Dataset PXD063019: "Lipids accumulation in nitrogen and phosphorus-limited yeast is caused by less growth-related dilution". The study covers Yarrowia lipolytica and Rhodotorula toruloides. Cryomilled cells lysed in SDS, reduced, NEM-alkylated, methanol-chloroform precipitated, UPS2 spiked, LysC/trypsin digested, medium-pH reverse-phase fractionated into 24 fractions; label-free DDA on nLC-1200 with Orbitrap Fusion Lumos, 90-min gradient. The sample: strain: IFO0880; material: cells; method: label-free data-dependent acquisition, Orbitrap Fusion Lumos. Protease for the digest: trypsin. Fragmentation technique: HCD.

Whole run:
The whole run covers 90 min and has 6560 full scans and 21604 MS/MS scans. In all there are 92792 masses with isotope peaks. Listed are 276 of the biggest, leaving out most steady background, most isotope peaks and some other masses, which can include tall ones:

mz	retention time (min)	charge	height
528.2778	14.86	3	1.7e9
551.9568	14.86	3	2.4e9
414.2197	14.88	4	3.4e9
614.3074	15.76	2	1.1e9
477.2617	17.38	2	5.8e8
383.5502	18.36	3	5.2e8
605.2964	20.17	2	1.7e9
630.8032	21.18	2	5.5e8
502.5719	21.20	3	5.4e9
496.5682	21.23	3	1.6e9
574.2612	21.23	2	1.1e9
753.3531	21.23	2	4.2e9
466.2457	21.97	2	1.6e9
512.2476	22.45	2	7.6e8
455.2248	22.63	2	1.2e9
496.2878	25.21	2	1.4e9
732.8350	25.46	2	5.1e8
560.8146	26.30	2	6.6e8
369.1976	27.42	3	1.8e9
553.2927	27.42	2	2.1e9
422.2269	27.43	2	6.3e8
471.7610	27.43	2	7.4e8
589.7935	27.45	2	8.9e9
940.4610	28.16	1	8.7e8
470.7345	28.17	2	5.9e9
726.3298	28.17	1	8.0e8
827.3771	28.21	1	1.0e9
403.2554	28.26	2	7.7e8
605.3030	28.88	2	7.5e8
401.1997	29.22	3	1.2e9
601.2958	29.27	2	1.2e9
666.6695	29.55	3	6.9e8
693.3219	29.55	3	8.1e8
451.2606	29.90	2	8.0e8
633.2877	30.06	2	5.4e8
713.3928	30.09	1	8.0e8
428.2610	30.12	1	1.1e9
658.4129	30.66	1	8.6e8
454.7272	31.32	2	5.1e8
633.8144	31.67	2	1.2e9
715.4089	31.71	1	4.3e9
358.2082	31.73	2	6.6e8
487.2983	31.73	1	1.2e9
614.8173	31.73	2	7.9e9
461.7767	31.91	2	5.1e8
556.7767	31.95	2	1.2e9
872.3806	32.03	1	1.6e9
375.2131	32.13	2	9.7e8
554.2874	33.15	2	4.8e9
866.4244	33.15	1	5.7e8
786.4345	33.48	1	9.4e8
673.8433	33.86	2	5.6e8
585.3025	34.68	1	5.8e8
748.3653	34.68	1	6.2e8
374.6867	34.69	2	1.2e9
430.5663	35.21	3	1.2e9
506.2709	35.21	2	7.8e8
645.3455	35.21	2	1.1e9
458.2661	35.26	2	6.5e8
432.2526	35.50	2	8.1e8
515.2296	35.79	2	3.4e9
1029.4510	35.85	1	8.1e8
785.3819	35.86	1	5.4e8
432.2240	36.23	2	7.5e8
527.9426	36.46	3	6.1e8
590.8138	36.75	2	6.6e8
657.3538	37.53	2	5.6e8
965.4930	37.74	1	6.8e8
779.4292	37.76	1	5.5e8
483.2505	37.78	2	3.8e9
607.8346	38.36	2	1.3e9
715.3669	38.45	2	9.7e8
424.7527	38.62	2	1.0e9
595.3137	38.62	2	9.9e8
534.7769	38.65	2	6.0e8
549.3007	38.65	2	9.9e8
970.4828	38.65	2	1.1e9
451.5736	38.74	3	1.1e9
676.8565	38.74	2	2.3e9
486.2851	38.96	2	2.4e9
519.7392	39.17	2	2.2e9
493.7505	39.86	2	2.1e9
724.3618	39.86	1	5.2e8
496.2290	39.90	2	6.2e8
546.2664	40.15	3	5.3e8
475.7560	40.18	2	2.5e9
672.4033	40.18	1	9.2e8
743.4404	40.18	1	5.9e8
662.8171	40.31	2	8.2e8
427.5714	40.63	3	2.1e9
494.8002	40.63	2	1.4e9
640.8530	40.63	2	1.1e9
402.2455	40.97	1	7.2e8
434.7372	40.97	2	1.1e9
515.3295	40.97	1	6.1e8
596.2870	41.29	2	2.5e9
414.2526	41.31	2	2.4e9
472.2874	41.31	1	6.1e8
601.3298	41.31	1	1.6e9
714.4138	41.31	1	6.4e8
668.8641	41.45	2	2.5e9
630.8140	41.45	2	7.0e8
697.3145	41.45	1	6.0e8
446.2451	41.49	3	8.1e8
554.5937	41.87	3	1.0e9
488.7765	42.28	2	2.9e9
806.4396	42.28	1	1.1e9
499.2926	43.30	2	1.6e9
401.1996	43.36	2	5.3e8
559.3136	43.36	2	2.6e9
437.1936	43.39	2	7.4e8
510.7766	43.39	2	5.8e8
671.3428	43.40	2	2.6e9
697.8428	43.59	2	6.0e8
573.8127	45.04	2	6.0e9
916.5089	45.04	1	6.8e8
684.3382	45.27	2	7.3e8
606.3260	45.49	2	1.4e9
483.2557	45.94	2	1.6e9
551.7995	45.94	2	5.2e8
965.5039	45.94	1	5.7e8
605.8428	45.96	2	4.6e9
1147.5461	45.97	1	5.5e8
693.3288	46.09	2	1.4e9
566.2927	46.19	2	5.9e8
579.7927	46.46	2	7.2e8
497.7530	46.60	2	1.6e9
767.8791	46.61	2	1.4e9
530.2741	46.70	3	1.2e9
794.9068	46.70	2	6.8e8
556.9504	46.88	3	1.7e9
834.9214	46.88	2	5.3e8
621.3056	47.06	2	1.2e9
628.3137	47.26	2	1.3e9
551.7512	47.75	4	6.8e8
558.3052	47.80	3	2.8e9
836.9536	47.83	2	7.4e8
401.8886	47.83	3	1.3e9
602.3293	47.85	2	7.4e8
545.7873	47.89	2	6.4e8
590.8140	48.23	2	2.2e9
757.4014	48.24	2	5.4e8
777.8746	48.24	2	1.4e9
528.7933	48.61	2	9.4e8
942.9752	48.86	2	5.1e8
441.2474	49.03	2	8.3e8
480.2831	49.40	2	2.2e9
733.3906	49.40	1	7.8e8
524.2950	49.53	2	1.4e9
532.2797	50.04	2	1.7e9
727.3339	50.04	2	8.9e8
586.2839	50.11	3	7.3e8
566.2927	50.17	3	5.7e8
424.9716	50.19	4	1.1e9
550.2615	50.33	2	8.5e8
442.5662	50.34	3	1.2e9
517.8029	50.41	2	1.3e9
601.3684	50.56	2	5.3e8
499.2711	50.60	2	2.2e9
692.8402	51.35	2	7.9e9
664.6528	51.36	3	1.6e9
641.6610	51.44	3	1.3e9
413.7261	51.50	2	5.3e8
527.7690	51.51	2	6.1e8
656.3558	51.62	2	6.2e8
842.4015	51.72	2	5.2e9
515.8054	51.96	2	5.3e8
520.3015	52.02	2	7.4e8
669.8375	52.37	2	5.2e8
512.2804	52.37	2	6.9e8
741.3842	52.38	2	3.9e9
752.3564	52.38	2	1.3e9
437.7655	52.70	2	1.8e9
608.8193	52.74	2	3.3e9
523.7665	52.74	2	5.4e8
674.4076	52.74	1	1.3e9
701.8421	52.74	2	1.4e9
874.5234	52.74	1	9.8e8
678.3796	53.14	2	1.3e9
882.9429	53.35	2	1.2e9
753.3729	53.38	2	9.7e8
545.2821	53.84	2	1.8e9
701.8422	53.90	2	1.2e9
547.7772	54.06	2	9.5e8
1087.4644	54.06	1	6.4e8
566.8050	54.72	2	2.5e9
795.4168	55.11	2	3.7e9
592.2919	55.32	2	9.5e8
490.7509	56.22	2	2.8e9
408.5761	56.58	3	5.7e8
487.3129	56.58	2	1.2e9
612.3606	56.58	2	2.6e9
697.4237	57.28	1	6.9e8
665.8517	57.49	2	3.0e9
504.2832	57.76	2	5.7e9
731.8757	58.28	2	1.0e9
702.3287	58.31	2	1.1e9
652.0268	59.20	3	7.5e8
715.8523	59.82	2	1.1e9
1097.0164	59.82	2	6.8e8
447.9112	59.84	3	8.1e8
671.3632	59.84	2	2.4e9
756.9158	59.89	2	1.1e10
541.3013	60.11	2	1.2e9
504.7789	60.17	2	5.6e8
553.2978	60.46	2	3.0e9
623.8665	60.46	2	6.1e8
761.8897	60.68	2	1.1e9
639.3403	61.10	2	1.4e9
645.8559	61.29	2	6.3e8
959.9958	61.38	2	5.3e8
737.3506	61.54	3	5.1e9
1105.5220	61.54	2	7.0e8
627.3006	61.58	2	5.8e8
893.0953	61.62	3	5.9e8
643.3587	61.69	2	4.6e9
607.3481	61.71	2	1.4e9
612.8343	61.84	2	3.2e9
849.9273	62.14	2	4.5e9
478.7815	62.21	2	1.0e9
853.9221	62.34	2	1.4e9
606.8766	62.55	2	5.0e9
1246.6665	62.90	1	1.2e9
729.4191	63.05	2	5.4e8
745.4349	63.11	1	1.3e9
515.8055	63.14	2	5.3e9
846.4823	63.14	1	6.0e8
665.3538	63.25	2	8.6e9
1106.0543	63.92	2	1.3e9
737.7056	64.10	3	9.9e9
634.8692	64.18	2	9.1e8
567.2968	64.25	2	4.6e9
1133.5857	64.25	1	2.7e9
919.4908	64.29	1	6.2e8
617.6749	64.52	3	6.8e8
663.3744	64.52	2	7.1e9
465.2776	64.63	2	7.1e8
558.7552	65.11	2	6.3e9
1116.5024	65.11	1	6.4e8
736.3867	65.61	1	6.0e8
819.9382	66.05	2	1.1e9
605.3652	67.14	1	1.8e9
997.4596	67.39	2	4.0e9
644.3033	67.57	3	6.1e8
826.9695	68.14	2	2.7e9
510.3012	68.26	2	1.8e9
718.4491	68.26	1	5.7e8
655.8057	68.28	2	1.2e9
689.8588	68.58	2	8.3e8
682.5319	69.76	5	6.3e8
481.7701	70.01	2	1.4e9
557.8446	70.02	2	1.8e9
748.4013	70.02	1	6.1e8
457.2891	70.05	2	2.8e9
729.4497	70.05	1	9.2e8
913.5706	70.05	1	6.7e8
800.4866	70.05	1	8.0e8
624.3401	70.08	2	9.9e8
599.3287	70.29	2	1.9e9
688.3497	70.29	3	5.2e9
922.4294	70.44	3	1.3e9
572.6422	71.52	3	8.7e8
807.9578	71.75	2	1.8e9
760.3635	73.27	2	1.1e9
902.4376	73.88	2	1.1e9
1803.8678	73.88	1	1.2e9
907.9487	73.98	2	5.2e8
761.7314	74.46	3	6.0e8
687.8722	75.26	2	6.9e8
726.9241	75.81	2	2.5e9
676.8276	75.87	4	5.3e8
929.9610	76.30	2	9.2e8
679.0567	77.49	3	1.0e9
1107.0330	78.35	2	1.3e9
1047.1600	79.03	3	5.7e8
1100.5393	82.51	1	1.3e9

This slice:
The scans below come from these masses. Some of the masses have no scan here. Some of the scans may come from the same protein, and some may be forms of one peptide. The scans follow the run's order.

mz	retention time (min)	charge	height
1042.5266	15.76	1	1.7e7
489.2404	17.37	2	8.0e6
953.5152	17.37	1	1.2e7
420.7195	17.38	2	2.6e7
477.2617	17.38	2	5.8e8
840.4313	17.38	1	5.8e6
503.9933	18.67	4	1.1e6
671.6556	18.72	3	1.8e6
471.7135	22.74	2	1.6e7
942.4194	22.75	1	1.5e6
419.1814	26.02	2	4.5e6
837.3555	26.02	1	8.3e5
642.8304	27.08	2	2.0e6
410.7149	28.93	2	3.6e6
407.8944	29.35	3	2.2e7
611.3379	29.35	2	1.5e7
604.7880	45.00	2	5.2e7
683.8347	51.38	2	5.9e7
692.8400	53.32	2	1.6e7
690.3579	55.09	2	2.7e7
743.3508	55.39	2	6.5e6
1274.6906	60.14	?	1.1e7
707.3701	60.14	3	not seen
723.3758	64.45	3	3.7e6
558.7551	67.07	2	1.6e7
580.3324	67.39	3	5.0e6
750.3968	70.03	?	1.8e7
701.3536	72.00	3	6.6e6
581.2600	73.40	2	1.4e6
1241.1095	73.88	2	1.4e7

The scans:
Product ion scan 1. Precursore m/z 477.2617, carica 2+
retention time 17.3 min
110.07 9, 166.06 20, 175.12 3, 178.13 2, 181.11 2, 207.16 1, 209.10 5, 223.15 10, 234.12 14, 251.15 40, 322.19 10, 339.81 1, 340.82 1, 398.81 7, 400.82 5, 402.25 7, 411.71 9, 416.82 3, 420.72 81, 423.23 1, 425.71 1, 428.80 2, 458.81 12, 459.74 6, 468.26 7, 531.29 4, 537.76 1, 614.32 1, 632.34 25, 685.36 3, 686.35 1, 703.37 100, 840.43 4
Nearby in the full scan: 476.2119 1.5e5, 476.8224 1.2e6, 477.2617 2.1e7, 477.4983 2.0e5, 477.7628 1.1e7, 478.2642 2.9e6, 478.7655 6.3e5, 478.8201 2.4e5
Peak identities:
110.07: H immonium
175.12: y1+
181.11: internal-HA-CO
209.10: internal-HA
223.15: a2+
251.15: b2+
322.19: b3+
402.25: y4+
411.71: y8-H2O++
420.72: y8++
423.23: b4+
468.26: precursor-H2O++
531.29: y5+
614.32: y6-H2O+
632.34: y6+
685.36: y7-H2O+
686.35: y7-NH3+
703.37: y7+
840.43: y8+
Call: IHATEGGIR [0.99]

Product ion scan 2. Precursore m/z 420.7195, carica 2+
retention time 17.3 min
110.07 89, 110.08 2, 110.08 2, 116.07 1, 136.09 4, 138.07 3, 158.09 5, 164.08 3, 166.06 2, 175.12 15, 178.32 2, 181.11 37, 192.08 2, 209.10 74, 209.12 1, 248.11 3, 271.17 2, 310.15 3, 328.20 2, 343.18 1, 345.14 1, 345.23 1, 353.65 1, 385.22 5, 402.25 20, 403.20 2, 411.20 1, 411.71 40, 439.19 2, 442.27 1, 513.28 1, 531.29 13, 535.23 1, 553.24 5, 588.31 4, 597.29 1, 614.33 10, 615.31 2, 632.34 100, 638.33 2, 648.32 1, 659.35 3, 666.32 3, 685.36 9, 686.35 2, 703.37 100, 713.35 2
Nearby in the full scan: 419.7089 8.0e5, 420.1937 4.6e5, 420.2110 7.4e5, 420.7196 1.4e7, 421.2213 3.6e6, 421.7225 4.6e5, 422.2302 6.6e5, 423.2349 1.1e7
Compared with scan 1, this peptide measures about 113.08 Da lighter. The two peak together, so the shorter may have broken off the longer in the ion source. Shared peaks include scan 1's y1+, y4+, y5+, y6+ and y7+. Moved by the same mass: scan 1's b3+ to 209.10 (b2+ here), b4+ to 310.15 (b3+ here).
Peak identities:
110.07: H immonium
158.09: y1-NH3+
175.12: y1+
181.11: a2+
209.10: b2+
271.17: y2-NH3+
310.15: b3+
328.20: y3-NH3+
343.18: y7-H2O++
345.14: internal-TEGG
345.23: y3+
385.22: y4-NH3+
402.25: y4+
411.71: precursor-H2O++
439.19: b4+
513.28: y5-H2O+
531.29: y5+
535.23: b6-H2O+
553.24: b6+
614.33: y6-H2O+
615.31: y6-NH3+
632.34: y6+
638.33: a7+
648.32: b7-H2O+
666.32: b7+
685.36: y7-H2O+
686.35: y7-NH3+
703.37: y7+
Call: HATEGGIR [0.99]

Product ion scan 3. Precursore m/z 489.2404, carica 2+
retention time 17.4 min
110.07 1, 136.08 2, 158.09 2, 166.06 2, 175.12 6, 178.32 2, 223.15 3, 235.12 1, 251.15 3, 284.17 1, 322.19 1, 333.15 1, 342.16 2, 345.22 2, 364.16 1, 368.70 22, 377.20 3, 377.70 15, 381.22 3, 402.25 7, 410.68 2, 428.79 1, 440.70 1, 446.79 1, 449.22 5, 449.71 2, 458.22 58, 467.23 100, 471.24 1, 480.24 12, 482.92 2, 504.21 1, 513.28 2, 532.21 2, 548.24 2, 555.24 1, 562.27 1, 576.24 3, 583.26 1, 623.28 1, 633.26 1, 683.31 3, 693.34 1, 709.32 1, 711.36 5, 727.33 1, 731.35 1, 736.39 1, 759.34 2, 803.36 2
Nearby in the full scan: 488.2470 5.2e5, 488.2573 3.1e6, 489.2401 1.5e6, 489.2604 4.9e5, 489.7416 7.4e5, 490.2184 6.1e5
Against scan 1, this peptide measures about 23.96 Da heavier. The peaks in common include scan 1's b2+, b3+, y1+ and y4+. Moved by the same mass: that scan's y5+ to 555.24, y7+ to 727.33.
Peak identities:
110.07: H immonium
158.09: y1-NH3+
175.12: y1+
223.15: a2+
251.15: b2+
322.19: b3+
345.22: y3+
402.25: y4+
480.24: precursor-H2O++
548.24: a5+
555.24: y5+
576.24: b5+
633.26: b6+
709.32: y7-H2O+
727.33: y7+
803.36: b8+
Call: IHATEGGIR + an aluminium ion in place of three protons (+23.958 Da) (site open) [0.75] or something else [0.25]

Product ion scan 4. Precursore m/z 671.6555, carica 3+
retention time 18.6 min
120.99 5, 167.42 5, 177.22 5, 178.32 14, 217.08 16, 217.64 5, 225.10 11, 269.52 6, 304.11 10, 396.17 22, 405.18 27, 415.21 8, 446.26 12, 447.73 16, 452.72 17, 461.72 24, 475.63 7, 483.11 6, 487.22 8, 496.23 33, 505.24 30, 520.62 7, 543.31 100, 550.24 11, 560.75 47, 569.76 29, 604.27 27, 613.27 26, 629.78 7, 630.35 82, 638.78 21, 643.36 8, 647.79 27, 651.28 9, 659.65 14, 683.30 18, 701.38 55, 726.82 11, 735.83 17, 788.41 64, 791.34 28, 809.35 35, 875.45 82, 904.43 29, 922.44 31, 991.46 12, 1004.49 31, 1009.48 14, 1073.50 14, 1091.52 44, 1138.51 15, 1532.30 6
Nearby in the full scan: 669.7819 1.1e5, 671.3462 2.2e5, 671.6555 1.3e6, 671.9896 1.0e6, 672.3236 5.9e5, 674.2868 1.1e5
Peak identities:
217.08: internal-SE
225.10: b2+
304.11: internal-SES
396.17: b8-H2O++
405.18: b8++
446.26: y4+
452.72: b9-H2O++
461.72: b9++
496.23: b10-H2O++
505.24: b10++
543.31: y5+
550.24: b5+
560.75: b11-H2O++
569.76: b11++
604.27: b12-H2O++
613.27: b12++
630.35: y6+
647.79: b13-H2O++
651.28: b6+
683.30: b14-H2O++
701.38: y7+
726.82: b15-H2O++
735.83: b15++
788.41: y8+
791.34: b8-H2O+
809.35: b8+
875.45: y9+
904.43: b9-H2O+
922.44: b9+
991.46: b10-H2O+
1004.49: y10+
1009.48: b10+
1073.50: y11-H2O+
1091.52: y11+
1138.51: b11+
Call: SHTHSTGTISESSASPPTTK [0.99]

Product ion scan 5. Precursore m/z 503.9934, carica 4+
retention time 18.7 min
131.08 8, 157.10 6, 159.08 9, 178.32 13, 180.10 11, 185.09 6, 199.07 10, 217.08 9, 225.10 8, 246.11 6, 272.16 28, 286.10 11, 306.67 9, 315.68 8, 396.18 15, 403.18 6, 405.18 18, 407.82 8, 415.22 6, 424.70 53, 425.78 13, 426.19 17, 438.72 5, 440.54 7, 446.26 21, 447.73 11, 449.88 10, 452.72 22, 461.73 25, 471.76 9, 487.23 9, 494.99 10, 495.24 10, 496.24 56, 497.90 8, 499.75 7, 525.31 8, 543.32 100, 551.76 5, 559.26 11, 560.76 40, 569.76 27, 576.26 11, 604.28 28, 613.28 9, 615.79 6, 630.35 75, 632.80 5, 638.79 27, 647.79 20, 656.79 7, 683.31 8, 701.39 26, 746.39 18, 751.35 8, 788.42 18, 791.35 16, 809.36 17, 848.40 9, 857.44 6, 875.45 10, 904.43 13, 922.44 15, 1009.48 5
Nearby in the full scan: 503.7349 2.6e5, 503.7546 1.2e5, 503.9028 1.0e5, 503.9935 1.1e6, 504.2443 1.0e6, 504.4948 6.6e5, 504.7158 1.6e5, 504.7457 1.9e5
The same neutral mass as scan 4, at another charge and at about the same time. Recurring here: scan 4's b11++, b12++, y4+, y5+, y6+, y7+, y8+ and y9+.
Peak identities:
131.08: internal-TG-CO
157.10: internal-SP-CO
159.08: internal-TG
185.09: internal-SP
199.07: internal-SE-H2O
217.08: internal-SE
225.10: b2+
246.11: internal-STG
272.16: y5++
306.67: y6-H2O++
315.68: y6++
396.18: b8-H2O++
405.18: b8++
446.26: y4+
452.72: b9-H2O++
461.73: b9++
496.24: b10-H2O++
525.31: y5-H2O+
543.32: y5+
560.76: b11-H2O++
569.76: b11++
604.28: b12-H2O++
613.28: b12++
630.35: y6+
647.79: b13-H2O++
656.79: b13++
683.31: b14-H2O++
701.39: y7+
788.42: y8+
791.35: b8-H2O+
809.36: b8+
857.44: y9-H2O+
875.45: y9+
904.43: b9-H2O+
922.44: b9+
1009.48: b10+
Call: SHTHSTGTISESSASPPTTK [0.99]

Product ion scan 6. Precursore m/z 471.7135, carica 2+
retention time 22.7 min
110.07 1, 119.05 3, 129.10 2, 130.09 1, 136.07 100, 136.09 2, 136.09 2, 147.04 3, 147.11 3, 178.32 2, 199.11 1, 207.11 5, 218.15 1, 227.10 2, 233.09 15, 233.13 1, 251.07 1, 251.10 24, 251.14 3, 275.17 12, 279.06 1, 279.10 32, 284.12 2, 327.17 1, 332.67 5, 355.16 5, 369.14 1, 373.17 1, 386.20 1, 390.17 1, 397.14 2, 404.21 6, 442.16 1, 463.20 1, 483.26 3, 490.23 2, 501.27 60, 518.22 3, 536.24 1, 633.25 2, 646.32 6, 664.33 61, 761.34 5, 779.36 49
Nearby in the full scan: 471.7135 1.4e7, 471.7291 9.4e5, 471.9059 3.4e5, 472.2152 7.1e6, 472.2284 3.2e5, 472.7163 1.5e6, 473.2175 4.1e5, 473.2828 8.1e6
Peak identities:
129.10: y1-H2O+
130.09: y1-NH3+
136.07: Y immonium
147.11: y1+
199.11: internal-PE-CO
218.15: y2+
227.10: internal-PE
251.10: a2+
251.14: y5++
275.17: y3+
279.10: b2+
284.12: internal-PEG
332.67: y6++
355.16: internal-PEGA
386.20: y4-H2O+
404.21: y4+
442.16: b3+
463.20: precursor-NH3++
483.26: y5-H2O+
501.27: y5+
646.32: y6-H2O+
664.33: y6+
761.34: y7-H2O+
779.36: y7+
Call: YDYPEGAK [0.99]

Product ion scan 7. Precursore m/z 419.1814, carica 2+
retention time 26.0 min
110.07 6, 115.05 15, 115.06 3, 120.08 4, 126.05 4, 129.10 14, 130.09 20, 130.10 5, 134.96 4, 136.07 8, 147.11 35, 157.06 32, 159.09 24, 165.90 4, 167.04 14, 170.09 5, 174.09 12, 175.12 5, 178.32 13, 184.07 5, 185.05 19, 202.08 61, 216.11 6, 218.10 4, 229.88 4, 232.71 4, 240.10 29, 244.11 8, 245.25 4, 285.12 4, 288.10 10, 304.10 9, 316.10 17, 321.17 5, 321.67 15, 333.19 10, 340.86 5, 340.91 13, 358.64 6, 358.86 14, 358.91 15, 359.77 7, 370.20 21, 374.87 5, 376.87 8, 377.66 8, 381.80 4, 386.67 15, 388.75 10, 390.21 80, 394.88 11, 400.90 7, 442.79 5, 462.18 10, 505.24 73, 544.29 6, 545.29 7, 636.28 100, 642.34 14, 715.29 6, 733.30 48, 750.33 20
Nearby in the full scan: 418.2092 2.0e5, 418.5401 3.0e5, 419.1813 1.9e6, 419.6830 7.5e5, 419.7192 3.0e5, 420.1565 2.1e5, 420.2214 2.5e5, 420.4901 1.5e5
Peak identities:
129.10: y1-H2O+
130.09: y1-NH3+
147.11: y1+
159.09: W immonium
174.09: a2+
184.07: b2-H2O+
185.05: b2-NH3+
202.08: b2+
216.11: internal-GW-CO
244.11: internal-GW
304.10: internal-MDG
316.10: b3-NH3+
333.19: y2+
390.21: y3+
505.24: y4+
636.28: y5+
733.30: y6-NH3+
750.33: y6+
Call: SNMDGWK [0.99]

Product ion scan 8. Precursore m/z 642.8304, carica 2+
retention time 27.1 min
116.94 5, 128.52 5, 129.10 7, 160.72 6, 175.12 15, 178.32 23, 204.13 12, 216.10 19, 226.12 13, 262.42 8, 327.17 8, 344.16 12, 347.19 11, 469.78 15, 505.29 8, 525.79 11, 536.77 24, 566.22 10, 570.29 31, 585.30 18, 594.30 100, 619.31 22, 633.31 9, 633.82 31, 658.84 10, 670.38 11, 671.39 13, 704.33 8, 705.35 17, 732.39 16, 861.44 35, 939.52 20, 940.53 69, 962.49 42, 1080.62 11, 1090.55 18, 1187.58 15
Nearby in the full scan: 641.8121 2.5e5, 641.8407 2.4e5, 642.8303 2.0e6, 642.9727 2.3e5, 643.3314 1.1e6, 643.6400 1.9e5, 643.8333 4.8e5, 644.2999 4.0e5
Peak identities:
175.12: y1+
226.12: internal-PQ
536.77: y10-H2O++
585.30: y11-H2O++
594.30: y11++
619.31: y6+
633.82: precursor-H2O++
732.39: y7+
861.44: y8+
962.49: y9+
1090.55: y10+
Call: PPQTELSSAAQR [0.99]

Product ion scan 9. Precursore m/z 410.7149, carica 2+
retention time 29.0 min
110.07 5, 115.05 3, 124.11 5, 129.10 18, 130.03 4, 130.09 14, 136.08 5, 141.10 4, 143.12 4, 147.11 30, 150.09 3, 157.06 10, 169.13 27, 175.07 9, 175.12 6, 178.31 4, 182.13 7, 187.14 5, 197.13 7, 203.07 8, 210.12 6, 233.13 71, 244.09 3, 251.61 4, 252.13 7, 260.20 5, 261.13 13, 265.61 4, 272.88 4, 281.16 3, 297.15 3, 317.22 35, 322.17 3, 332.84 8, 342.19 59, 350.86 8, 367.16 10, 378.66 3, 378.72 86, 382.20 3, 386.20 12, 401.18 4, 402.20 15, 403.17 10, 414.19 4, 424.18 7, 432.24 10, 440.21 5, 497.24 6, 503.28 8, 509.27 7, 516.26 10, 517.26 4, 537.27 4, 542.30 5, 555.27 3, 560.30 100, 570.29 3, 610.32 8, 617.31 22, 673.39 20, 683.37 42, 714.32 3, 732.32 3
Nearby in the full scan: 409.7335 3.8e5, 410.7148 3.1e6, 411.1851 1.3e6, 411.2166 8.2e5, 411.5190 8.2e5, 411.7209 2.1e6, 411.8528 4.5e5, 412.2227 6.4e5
Peak identities:
129.10: y1-H2O+
130.09: y1-NH3+
147.11: y1+
197.13: b2-CH4SO+
233.13: a2+
244.09: internal-GAD
260.20: y2+
261.13: b2+
317.22: y3+
378.72: precursor-CH4SO++
402.20: precursor-NH3++
432.24: y4+
440.21: b5-CH4SO+
503.28: y5+
542.30: y6-H2O+
560.30: y6+
610.32: b7-CH4SO+
673.39: y7+
Call: M(+15.99)LGADGLK [0.99]

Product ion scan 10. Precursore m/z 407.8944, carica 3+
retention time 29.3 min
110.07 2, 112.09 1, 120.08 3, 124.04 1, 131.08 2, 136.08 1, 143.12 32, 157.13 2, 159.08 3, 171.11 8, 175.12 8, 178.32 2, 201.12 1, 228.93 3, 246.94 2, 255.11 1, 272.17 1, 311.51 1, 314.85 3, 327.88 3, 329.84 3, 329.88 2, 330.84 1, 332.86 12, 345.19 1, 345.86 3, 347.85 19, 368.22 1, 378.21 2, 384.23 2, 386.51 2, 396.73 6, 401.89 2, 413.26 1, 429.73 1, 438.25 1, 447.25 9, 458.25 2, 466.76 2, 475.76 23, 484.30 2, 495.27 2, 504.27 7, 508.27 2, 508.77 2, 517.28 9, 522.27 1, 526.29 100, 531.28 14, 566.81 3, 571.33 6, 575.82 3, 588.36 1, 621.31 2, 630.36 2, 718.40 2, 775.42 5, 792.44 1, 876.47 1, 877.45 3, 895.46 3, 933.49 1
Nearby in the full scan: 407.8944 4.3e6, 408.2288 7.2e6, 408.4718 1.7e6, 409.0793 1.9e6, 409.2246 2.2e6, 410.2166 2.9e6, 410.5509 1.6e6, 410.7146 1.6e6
Peak identities:
112.09: R-NH3 immonium
120.08: F immonium
131.08: internal-TG-CO
143.12: a2+
159.08: internal-TG
171.11: b2+
175.12: y1+
201.12: internal-VT
368.22: y6++
396.73: y7++
401.89: precursor-H2O+++
413.26: y3-NH3+
438.25: y8-H2O++
447.25: y8++
466.76: y9-H2O++
475.76: y9++
484.30: y4-NH3+
517.28: y10-H2O++
526.29: y10++
566.81: y11-H2O++
571.33: y5-NH3+
575.82: y11++
588.36: y5+
718.40: y6-NH3+
775.42: y7-NH3+
792.44: y7+
876.47: y8-NH3+
933.49: y9-NH3+
Call: AVTGTGFSAVRR [0.99]

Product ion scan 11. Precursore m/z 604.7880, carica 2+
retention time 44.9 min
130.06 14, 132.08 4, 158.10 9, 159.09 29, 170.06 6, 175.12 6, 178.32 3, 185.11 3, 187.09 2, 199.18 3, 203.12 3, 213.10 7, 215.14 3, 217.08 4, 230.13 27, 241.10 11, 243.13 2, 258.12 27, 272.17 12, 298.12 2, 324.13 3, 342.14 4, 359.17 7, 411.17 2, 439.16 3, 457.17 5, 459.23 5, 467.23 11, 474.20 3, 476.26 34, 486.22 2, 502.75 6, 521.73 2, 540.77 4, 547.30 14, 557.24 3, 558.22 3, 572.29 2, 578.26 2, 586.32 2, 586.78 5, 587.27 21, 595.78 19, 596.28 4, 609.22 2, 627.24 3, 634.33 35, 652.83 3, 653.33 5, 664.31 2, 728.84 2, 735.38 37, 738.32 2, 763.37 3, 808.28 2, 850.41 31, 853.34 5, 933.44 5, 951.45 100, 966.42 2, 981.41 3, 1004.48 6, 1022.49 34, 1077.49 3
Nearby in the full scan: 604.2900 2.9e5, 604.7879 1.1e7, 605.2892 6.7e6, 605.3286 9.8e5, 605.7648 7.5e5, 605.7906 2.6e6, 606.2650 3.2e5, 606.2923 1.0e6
Peak identities:
159.09: W immonium
175.12: y1+
217.08: internal-TD
230.13: a2+
258.12: b2+
359.17: b3+
459.23: y4-NH3+
467.23: y9-H2O++
474.20: b4+
476.26: y4+
502.75: y10-H2O++
547.30: y5+
557.24: b5-H2O+
595.78: precursor-H2O++
596.28: precursor-NH3++
634.33: y6+
735.38: y7+
850.41: y8+
933.44: y9-H2O+
951.45: y9+
1004.48: y10-H2O+
1022.49: y10+
Call: WATDTSAPGFR [0.99]

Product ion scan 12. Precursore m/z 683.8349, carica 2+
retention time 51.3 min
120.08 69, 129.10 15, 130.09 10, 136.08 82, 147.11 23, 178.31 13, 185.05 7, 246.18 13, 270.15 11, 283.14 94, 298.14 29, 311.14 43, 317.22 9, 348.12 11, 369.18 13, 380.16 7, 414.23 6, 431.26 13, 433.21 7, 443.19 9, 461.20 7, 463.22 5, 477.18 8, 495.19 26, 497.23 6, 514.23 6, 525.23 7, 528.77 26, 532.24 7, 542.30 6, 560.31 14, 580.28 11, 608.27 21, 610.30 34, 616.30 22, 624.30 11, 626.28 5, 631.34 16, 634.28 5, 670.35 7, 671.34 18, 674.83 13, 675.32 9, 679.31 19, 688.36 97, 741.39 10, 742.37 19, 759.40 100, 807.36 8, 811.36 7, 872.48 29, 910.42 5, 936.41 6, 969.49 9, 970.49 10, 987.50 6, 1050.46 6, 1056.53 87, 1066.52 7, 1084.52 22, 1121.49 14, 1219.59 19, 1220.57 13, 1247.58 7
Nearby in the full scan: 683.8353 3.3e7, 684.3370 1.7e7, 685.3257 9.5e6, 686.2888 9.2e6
Peak identities:
120.08: F immonium
129.10: y1-H2O+
130.09: y1-NH3+
136.08: Y immonium
147.11: y1+
185.05: internal-S(-18.01)D
246.18: y2+
283.14: a2+
298.14: internal-S(-18.01)DL
311.14: b2+
317.22: y3+
348.12: internal-YS(-18.01)D
369.18: internal-S(-18.01)DLA
380.16: b3+
414.23: y4-NH3+
431.26: y4+
461.20: internal-YS(-18.01)DL
477.18: b4-H2O+
495.19: b4+
528.77: y11++
542.30: y5-H2O+
560.31: y5+
580.28: a5+
608.27: b5+
610.30: y12++
631.34: y6+
670.35: y7-H2O+
671.34: y7-NH3+
674.83: precursor-H2O++
675.32: precursor-NH3++
679.31: b6+
688.36: y7+
741.39: y8-H2O+
742.37: y8-NH3+
759.40: y8+
807.36: b8+
872.48: y9+
936.41: b9+
969.49: y10-H2O+
970.49: y10-NH3+
987.50: y10+
1050.46: b10+
1056.53: y11+
1121.49: b11+
1219.59: y12+
Call: FYS(-18.01)DLAGAENAVK [0.45] or FYSD(-18.01)LAGAENAVK [0.45]

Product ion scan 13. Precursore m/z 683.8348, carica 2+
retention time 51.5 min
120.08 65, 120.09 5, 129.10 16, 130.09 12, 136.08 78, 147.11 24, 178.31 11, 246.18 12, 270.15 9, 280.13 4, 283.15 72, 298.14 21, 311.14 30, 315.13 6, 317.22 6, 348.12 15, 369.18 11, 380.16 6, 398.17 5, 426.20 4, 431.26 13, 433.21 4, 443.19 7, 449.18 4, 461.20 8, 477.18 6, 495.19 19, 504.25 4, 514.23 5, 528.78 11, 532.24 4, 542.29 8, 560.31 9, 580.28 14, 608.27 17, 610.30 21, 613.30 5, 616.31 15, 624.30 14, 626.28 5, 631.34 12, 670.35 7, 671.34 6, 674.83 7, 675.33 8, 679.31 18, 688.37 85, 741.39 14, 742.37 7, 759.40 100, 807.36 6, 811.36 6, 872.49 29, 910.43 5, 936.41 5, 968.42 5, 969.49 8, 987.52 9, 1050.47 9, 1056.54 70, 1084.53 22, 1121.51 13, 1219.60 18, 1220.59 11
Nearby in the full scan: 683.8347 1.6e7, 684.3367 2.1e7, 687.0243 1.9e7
Peak identities:
120.08: F immonium
129.10: y1-H2O+
130.09: y1-NH3+
136.08: Y immonium
147.11: y1+
246.18: y2+
280.13: internal-SD(-18.01)L-H2O
283.15: a2+
298.14: internal-SD(-18.01)L
311.14: b2+
315.13: internal-AEN
317.22: y3+
348.12: internal-YSD(-18.01)
369.18: internal-SD(-18.01)LA
380.16: b3-H2O+
398.17: b3+
431.26: y4+
461.20: internal-YSD(-18.01)L
477.18: b4-H2O+
495.19: b4+
528.78: y11++
542.29: y5-H2O+
560.31: y5+
580.28: a5+
608.27: b5+
610.30: y12++
631.34: y6+
670.35: y7-H2O+
671.34: y7-NH3+
674.83: precursor-H2O++
675.33: precursor-NH3++
679.31: b6+
688.37: y7+
741.39: y8-H2O+
742.37: y8-NH3+
759.40: y8+
807.36: b8+
872.49: y9+
936.41: b9+
969.49: y10+
1050.47: b10+
1056.54: y11+
1121.51: b11+
1219.60: y12+
Call: FYSD(-18.01)LAGAENAVK [0.75] or FYS(-18.01)DLAGAENAVK [0.15]

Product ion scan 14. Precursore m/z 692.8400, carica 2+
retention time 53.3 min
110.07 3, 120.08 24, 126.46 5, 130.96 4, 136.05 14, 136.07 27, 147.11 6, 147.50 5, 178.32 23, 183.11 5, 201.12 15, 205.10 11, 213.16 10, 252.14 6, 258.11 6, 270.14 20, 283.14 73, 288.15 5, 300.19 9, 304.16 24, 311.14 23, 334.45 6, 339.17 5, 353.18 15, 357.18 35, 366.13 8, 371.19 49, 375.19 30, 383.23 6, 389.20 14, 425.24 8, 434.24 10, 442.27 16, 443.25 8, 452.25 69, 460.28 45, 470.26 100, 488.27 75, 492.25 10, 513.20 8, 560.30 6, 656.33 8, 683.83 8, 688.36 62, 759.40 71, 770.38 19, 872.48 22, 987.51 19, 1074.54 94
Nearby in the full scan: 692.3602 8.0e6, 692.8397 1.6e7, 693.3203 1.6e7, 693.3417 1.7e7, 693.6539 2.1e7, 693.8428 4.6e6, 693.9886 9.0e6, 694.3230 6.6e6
Peak identities:
120.08: F immonium
136.07: Y immonium
147.11: y1+
258.11: internal-GAE
283.14: a2+
300.19: y3-NH3+
311.14: b2+
357.18: internal-DLAG
513.20: b4+
560.30: y5+
683.83: precursor-H2O++
688.36: y7+
759.40: y8+
872.48: y9+
987.51: y10+
1074.54: y11+
Call: FYSDLAGAENAVK [0.99]

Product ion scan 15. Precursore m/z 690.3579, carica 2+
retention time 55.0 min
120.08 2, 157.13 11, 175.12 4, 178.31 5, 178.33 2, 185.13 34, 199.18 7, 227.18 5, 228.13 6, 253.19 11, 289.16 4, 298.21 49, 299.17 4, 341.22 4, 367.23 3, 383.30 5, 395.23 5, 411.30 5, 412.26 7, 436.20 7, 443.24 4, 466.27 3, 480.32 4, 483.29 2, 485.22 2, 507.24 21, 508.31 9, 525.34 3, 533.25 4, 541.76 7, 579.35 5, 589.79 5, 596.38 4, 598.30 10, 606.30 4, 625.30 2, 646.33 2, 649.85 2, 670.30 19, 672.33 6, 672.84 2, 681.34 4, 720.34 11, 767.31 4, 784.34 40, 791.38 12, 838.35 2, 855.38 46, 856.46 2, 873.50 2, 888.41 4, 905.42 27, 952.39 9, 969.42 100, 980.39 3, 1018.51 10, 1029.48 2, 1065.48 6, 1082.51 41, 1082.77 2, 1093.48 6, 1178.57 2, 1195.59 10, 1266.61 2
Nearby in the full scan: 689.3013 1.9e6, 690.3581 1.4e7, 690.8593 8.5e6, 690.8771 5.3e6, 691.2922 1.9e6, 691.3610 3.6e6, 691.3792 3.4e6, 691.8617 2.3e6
Peak identities:
157.13: a2+
175.12: y1+
185.13: b2+
199.18: internal-LL-CO
227.18: internal-LL
228.13: internal-LN
289.16: y2+
298.21: b3+
299.17: internal-LNA
341.22: internal-LLN
383.30: a4+
411.30: b4+
412.26: internal-ALLN
436.20: y3+
443.24: y4-CH4SO+
485.22: y8++
507.24: y4+
508.31: b5-NH3+
525.34: b5+
533.25: y9-NH3++
541.76: y9++
579.35: b6-NH3+
589.79: y10-NH3++
596.38: b6+
598.30: y10++
606.30: y5-CH4SO+
625.30: y11-NH3++
670.30: y5+
720.34: y6-CH4SO+
767.31: y6-NH3+
784.34: y6+
791.38: y7-CH4SO+
838.35: y7-NH3+
855.38: y7+
856.46: b8-NH3+
905.42: y8-CH4SO+
952.39: y8-NH3+
969.42: y8+
1018.51: y9-CH4SO+
1065.48: y9-NH3+
1082.51: y9+
1178.57: y10-NH3+
1195.59: y10+
Call: LALLNANYAM(+15.99)NR [0.99]

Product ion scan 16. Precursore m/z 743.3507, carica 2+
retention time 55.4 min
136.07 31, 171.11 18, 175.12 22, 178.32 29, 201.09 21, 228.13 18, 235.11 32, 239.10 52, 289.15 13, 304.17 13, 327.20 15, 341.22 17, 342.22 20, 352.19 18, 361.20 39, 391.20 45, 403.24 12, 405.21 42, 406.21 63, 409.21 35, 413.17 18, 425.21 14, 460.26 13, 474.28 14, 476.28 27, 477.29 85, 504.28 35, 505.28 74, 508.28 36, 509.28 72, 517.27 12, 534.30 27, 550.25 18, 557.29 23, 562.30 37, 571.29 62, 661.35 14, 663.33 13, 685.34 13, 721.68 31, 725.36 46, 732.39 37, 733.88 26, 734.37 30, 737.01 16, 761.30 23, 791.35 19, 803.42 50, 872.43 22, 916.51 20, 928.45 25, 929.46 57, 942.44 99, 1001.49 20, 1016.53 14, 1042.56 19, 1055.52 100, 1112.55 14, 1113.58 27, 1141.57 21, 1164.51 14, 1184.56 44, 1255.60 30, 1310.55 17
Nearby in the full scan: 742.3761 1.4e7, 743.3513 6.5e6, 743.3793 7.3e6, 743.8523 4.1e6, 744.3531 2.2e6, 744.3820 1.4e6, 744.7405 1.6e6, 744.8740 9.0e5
Peak identities: none made
Call: unknown

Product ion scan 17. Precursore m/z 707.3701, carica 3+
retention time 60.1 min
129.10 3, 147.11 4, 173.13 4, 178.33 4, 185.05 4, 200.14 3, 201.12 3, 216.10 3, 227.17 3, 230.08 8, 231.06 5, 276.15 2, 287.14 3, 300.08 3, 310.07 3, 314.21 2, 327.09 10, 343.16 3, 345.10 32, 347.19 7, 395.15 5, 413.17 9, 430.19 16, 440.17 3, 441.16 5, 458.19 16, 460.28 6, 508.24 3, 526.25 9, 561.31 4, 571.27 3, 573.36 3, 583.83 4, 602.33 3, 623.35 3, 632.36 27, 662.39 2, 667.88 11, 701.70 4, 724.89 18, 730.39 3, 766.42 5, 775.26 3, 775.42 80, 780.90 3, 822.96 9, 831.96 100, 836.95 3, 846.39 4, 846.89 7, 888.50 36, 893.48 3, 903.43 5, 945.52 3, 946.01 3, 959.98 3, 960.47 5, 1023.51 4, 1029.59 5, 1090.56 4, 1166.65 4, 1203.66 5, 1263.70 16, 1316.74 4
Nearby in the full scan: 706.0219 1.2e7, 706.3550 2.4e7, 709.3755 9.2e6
Peak identities:
129.10: y1-H2O+
147.11: y1+
216.10: internal-TN
227.17: internal-II
230.08: internal-N(+0.98)N
231.06: b2+
276.15: y2+
287.14: internal-TNA
327.09: b3-H2O+
343.16: internal-N(+0.98)NI
345.10: b3+
347.19: y3+
430.19: a4+
440.17: b4-H2O+
441.16: b4-NH3+
458.19: b4+
460.28: y4+
571.27: b5+
573.36: y5+
583.83: y10++
623.35: y11-H2O++
632.36: y11++
667.88: y12++
701.70: precursor-NH3+++
724.89: y13++
766.42: y14-H2O++
775.42: y14++
822.96: y15-H2O++
831.96: y15++
888.50: y16++
945.52: y17++
1029.59: y9+
1166.65: y10+
1263.70: y11+
1316.74: y12-H2O+
Call: DN(+0.98)NIITNAPHTQQVLLAEK [0.75] or DNN(+0.98)IITNAPHTQQVLLAEK [0.25]

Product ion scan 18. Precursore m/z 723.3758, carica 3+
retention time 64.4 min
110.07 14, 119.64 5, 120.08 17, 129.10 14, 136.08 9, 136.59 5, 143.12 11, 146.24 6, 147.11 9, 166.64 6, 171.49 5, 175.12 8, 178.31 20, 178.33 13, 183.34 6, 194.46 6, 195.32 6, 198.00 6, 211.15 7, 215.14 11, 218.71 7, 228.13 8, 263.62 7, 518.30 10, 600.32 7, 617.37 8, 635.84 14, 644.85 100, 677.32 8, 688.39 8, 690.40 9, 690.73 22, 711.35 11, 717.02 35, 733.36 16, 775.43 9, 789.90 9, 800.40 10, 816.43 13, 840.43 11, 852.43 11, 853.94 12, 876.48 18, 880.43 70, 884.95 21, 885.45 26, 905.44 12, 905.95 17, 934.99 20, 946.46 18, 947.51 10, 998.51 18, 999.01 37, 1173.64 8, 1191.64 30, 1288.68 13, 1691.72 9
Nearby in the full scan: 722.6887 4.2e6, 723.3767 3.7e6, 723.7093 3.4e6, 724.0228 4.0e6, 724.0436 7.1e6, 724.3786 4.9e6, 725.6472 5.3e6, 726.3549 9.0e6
Peak identities:
120.08: b2-NH3++
129.10: y1-H2O+
147.11: y1+
228.13: internal-LN
518.30: y5+
600.32: y6-NH3+
617.37: y6+
635.84: y13-H2O++
644.85: y13++
688.39: y7+
733.36: b6+
775.43: y8+
816.43: b7-CH4SO+
876.48: y9+
880.43: b7+
947.51: y10+
1173.64: y12-H2O+
1191.64: y12+
1288.68: y13+
Call: VRM(+15.99)QTTFPPFATSAVSGLNK [0.99]

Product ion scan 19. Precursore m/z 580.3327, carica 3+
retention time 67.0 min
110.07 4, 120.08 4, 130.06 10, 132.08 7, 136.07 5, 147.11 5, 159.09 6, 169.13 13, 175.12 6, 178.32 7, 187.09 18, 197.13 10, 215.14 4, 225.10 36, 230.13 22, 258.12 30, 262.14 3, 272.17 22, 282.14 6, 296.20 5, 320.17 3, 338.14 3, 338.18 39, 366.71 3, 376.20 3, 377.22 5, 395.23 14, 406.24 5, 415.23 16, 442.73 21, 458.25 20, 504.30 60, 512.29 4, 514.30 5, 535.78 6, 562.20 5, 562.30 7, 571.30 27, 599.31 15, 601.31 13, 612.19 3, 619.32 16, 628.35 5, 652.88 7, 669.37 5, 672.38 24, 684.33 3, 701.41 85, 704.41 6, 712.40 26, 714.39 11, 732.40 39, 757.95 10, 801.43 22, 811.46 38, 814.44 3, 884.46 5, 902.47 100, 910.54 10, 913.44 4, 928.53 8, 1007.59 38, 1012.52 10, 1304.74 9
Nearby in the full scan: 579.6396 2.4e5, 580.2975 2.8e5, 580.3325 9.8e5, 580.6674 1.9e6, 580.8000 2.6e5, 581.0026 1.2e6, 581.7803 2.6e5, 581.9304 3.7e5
Peak identities:
110.07: H immonium
147.11: y1+
169.13: internal-PV-CO
197.13: internal-PV
225.10: b2+
262.14: y2+
282.14: internal-PPS
296.20: internal-PVV
320.17: b3-H2O+
338.18: b3+
366.71: b7++
395.23: internal-LPPS
406.24: y7++
415.23: b8++
504.30: y9++
512.29: y4+
514.30: b10++
599.31: y5+
601.31: b6-H2O+
619.32: b6+
652.88: y12++
701.41: y13++
704.41: a7+
712.40: y6+
714.39: b7-H2O+
732.40: b7+
757.95: y14++
811.46: y7+
910.54: y8+
928.53: b9+
1007.59: y9+
1304.74: y12+
Call: SHLPPSLPVVLSHLDK [0.99]
Looks chimeric with: AWTETLWPR, charge 2, m/z 580.30; its peaks: y1+ 175.12, b2+ 258.12, y2+ 272.17, y3+ 458.25, y5+ 672.38, y6+ 801.43, y7+ 902.47

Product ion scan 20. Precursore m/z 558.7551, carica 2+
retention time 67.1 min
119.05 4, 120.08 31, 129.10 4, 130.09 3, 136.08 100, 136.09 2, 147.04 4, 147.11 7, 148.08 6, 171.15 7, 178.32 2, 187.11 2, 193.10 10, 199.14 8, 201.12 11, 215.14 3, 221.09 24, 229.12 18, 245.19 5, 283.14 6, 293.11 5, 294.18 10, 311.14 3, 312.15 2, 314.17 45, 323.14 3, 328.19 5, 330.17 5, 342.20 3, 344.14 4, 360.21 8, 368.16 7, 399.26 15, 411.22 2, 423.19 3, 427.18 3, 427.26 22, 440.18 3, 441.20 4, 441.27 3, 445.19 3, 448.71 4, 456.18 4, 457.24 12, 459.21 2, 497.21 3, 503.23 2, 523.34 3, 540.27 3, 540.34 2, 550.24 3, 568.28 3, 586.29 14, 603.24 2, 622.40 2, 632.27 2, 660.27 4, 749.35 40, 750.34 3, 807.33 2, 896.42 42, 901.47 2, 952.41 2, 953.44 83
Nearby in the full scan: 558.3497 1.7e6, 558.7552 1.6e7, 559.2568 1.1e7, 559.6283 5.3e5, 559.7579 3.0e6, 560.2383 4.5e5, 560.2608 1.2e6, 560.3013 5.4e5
Peak identities:
120.08: F immonium
129.10: y1-H2O+
130.09: y1-NH3+
136.08: Y immonium
147.11: y1+
193.10: a2+
221.09: b2+
283.14: internal-FY-CO
293.11: internal-YE
294.18: y2+
311.14: internal-FY
368.16: b3+
440.18: internal-FYE
448.71: y6++
456.18: internal-YEY
457.24: y3+
497.21: internal-GFYE
550.24: precursor-NH3++
568.28: y4-H2O+
586.29: y4+
603.24: internal-FYEY
632.27: a5+
660.27: b5+
749.35: y5+
896.42: y6+
953.44: y7+
Call: YGFYEYFK [0.99]

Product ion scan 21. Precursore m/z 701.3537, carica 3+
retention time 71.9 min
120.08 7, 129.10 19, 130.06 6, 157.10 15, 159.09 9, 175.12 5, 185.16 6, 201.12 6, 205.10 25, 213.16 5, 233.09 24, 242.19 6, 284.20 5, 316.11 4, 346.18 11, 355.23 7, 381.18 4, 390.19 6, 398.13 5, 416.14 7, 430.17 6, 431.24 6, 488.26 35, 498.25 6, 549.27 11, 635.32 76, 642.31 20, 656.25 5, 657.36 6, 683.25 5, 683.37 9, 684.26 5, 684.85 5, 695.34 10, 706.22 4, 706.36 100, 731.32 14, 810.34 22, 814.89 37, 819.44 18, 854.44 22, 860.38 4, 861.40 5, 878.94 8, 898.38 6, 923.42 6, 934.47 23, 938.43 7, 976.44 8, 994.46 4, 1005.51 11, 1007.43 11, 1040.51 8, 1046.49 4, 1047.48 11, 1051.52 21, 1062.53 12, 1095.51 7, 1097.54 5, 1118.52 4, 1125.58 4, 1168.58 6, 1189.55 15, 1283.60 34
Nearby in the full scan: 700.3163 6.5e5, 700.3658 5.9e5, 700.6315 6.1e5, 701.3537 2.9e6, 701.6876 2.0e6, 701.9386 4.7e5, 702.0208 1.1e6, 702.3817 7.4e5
Peak identities:
120.08: F immonium
159.09: W immonium
175.12: y1+
205.10: a2+
233.09: b2+
242.19: internal-LK
346.18: b3+
381.18: internal-PPGE
430.17: internal-GEWG
431.24: y4+
488.26: y5+
549.27: b10++
635.32: y6+
642.31: b12++
706.36: y7+
814.89: y16++
819.44: y8+
854.44: b8+
878.94: y17++
934.47: y9+
1005.51: y10+
1051.52: precursor++
1062.53: y11+
1097.54: b10+
1168.58: b11+
1283.60: b12+
Call: TMLKPPGEWGADIAFGNAAR [0.99]

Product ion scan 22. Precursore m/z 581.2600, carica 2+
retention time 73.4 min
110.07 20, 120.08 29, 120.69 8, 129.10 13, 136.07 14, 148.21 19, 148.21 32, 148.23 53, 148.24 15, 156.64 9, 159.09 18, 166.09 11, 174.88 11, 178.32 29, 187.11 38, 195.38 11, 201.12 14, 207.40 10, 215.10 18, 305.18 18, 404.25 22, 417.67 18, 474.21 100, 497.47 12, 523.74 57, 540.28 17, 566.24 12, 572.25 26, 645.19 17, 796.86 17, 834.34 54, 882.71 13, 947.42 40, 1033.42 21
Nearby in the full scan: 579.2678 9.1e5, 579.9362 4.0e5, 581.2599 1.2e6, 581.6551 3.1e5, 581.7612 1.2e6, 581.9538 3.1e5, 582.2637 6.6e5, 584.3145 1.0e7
Peak identities: none made
Call: no reliable match

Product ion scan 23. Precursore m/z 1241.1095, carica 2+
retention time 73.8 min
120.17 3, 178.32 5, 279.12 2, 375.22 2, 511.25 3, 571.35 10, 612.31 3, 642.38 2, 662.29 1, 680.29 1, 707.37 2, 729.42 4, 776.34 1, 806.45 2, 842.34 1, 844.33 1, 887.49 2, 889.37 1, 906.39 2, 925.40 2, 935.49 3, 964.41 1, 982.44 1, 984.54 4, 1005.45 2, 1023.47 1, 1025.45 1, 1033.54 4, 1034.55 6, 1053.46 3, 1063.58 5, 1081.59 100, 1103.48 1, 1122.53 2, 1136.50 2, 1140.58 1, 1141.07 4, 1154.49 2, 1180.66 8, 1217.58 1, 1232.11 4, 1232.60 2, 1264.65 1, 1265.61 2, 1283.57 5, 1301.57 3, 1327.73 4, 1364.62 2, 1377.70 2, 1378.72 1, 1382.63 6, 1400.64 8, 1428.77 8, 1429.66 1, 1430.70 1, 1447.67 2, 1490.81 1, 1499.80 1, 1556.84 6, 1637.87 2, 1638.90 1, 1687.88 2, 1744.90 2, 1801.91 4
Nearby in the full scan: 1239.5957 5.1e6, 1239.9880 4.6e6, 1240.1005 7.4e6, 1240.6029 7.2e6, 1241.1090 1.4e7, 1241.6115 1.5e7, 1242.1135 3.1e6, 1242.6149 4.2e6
Peak identities:
279.12: b2+
375.22: y3+
511.25: internal-PPSASA
571.35: y5+
642.38: y6+
662.29: b7-H2O+
729.42: y7+
776.34: b9-H2O+
887.49: y9+
925.40: b10+
964.41: b11-H2O+
984.54: y10+
1053.46: b12+
1063.58: y11-H2O+
1081.59: y11+
1136.50: b13-H2O+
1154.49: b13+
1180.66: y12+
1232.11: precursor-H2O++
1232.60: precursor-NH3++
1283.57: b14-H2O+
1301.57: b14+
1327.73: y13+
1382.63: b15-H2O+
1400.64: b15+
1428.77: y14+
1499.80: y15+
1556.84: y16+
1687.88: y17+
1744.90: y18+
1801.91: y19+
Call: MFVGSSAGGMGATFVPPSASAPVVEK [0.99]

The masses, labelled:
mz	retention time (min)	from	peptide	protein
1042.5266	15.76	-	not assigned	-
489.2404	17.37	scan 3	IHATEGGIR and an aluminium ion in place of three protons (+23.958 Da), position not fixed by the fragments (uncertain)	Mitochondrial carrier domain-containing protein (A0A2T0AIH6), if the peptide is right
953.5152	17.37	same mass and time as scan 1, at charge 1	IHATEGGIR	Mitochondrial carrier domain-containing protein (A0A2T0AIH6)
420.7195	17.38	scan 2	HATEGGIR	Mitochondrial carrier domain-containing protein (A0A2T0AIH6)
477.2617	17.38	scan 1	IHATEGGIR	Mitochondrial carrier domain-containing protein (A0A2T0AIH6)
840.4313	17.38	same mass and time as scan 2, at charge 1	HATEGGIR	Mitochondrial carrier domain-containing protein (A0A2T0AIH6)
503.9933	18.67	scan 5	SHTHSTGTISESSASPPTTK	2-(3-amino-3-carboxypropyl)histidine synthase subunit 2 (A0A0K3CCG8)
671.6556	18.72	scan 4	SHTHSTGTISESSASPPTTK	2-(3-amino-3-carboxypropyl)histidine synthase subunit 2 (A0A0K3CCG8)
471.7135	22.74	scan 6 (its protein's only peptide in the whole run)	YDYPEGAK	Methionine aminopeptidase (A0A0K3CER6) (rests on one peptide)
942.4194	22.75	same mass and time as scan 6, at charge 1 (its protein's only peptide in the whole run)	YDYPEGAK	Methionine aminopeptidase (A0A0K3CER6) (rests on one peptide)
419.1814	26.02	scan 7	SNMDGWK	Mitochondrial carrier domain-containing protein (A0A2T0AIH6)
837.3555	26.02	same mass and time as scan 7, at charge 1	SNMDGWK	Mitochondrial carrier domain-containing protein (A0A2T0AIH6)
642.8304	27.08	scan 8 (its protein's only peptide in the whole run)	PPQTELSSAAQR	Uncharacterized protein (A0A2T0A7X6) (rests on one peptide)
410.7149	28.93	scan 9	M(+15.99)LGADGLK	glycine dehydrogenase (aminomethyl-transferring) (A0A2T0A010)
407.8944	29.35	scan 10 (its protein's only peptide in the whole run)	AVTGTGFSAVRR	NADH dehydrogenase [ubiquinone] 1 alpha subcomplex subunit 1 (A0A2T0A5D5) (rests on one peptide)
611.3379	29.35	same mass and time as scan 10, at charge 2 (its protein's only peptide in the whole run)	AVTGTGFSAVRR	NADH dehydrogenase [ubiquinone] 1 alpha subcomplex subunit 1 (A0A2T0A5D5) (rests on one peptide)
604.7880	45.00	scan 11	WATDTSAPGFR	RHTO0S04e03378g1_1 (A0A061ANY5)
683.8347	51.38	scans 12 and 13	FYSD(-18.01)LAGAENAVK (site uncertain)	Mitochondrial carrier domain-containing protein (A0A2T0AIH6)
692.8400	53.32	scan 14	FYSDLAGAENAVK	Mitochondrial carrier domain-containing protein (A0A2T0AIH6)
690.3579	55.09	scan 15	LALLNANYAM(+15.99)NR	glycine dehydrogenase (aminomethyl-transferring) (A0A2T0A010)
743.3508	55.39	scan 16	not assigned	-
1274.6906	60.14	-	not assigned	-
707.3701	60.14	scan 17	DN(+0.98)NIITNAPHTQQVLLAEK (site uncertain)	glycine dehydrogenase (aminomethyl-transferring) (A0A2T0A010)
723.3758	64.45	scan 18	VRM(+15.99)QTTFPPFATSAVSGLNK	Mitochondrial carrier domain-containing protein (A0A2T0AIH6)
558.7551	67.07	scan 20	YGFYEYFK	Mitochondrial carrier domain-containing protein (A0A2T0AIH6)
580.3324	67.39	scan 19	SHLPPSLPVVLSHLDK	2-(3-amino-3-carboxypropyl)histidine synthase subunit 2 (A0A0K3CCG8)
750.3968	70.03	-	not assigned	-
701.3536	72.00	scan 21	TMLKPPGEWGADIAFGNAAR	glycine dehydrogenase (aminomethyl-transferring) (A0A2T0A010)
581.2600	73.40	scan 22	not assigned	-
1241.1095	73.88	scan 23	MFVGSSAGGMGATFVPPSASAPVVEK	a variant or close relative of RHTO0S04e03378g1_1 (A0A061ANY5)

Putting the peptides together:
- Scans 1, 2, 7, 12, 13, 14, 18 and 20: 6 peptides of Mitochondrial carrier domain-containing protein (AAT19DRAFT_8889, A0A2T0AIH6). These scans cover residues 125-131, 133-141, 162-169, 171-183 and 212-231 of its 384 residues. Scan 3 may belong here too.
- Scans 4, 5 and 19: 2 peptides of 2-(3-amino-3-carboxypropyl)histidine synthase subunit 2 (FGENESH: predicted gene_3.567, A0A0K3CCG8). These scans cover residues 183-198 and 204-223 of its 564 residues.
- Scans 9, 15, 17 and 21: 4 peptides of glycine dehydrogenase (aminomethyl-transferring) (AAT19DRAFT_10205, A0A2T0A010). These scans cover residues 316-335, 869-876, 881-892 and 990-1008 of its 1061 residues.
- Scans 11 and 23: 2 peptides of RHTO0S04e03378g1_1 (RHTO0S_04e03378g, A0A061ANY5) or of its close relatives.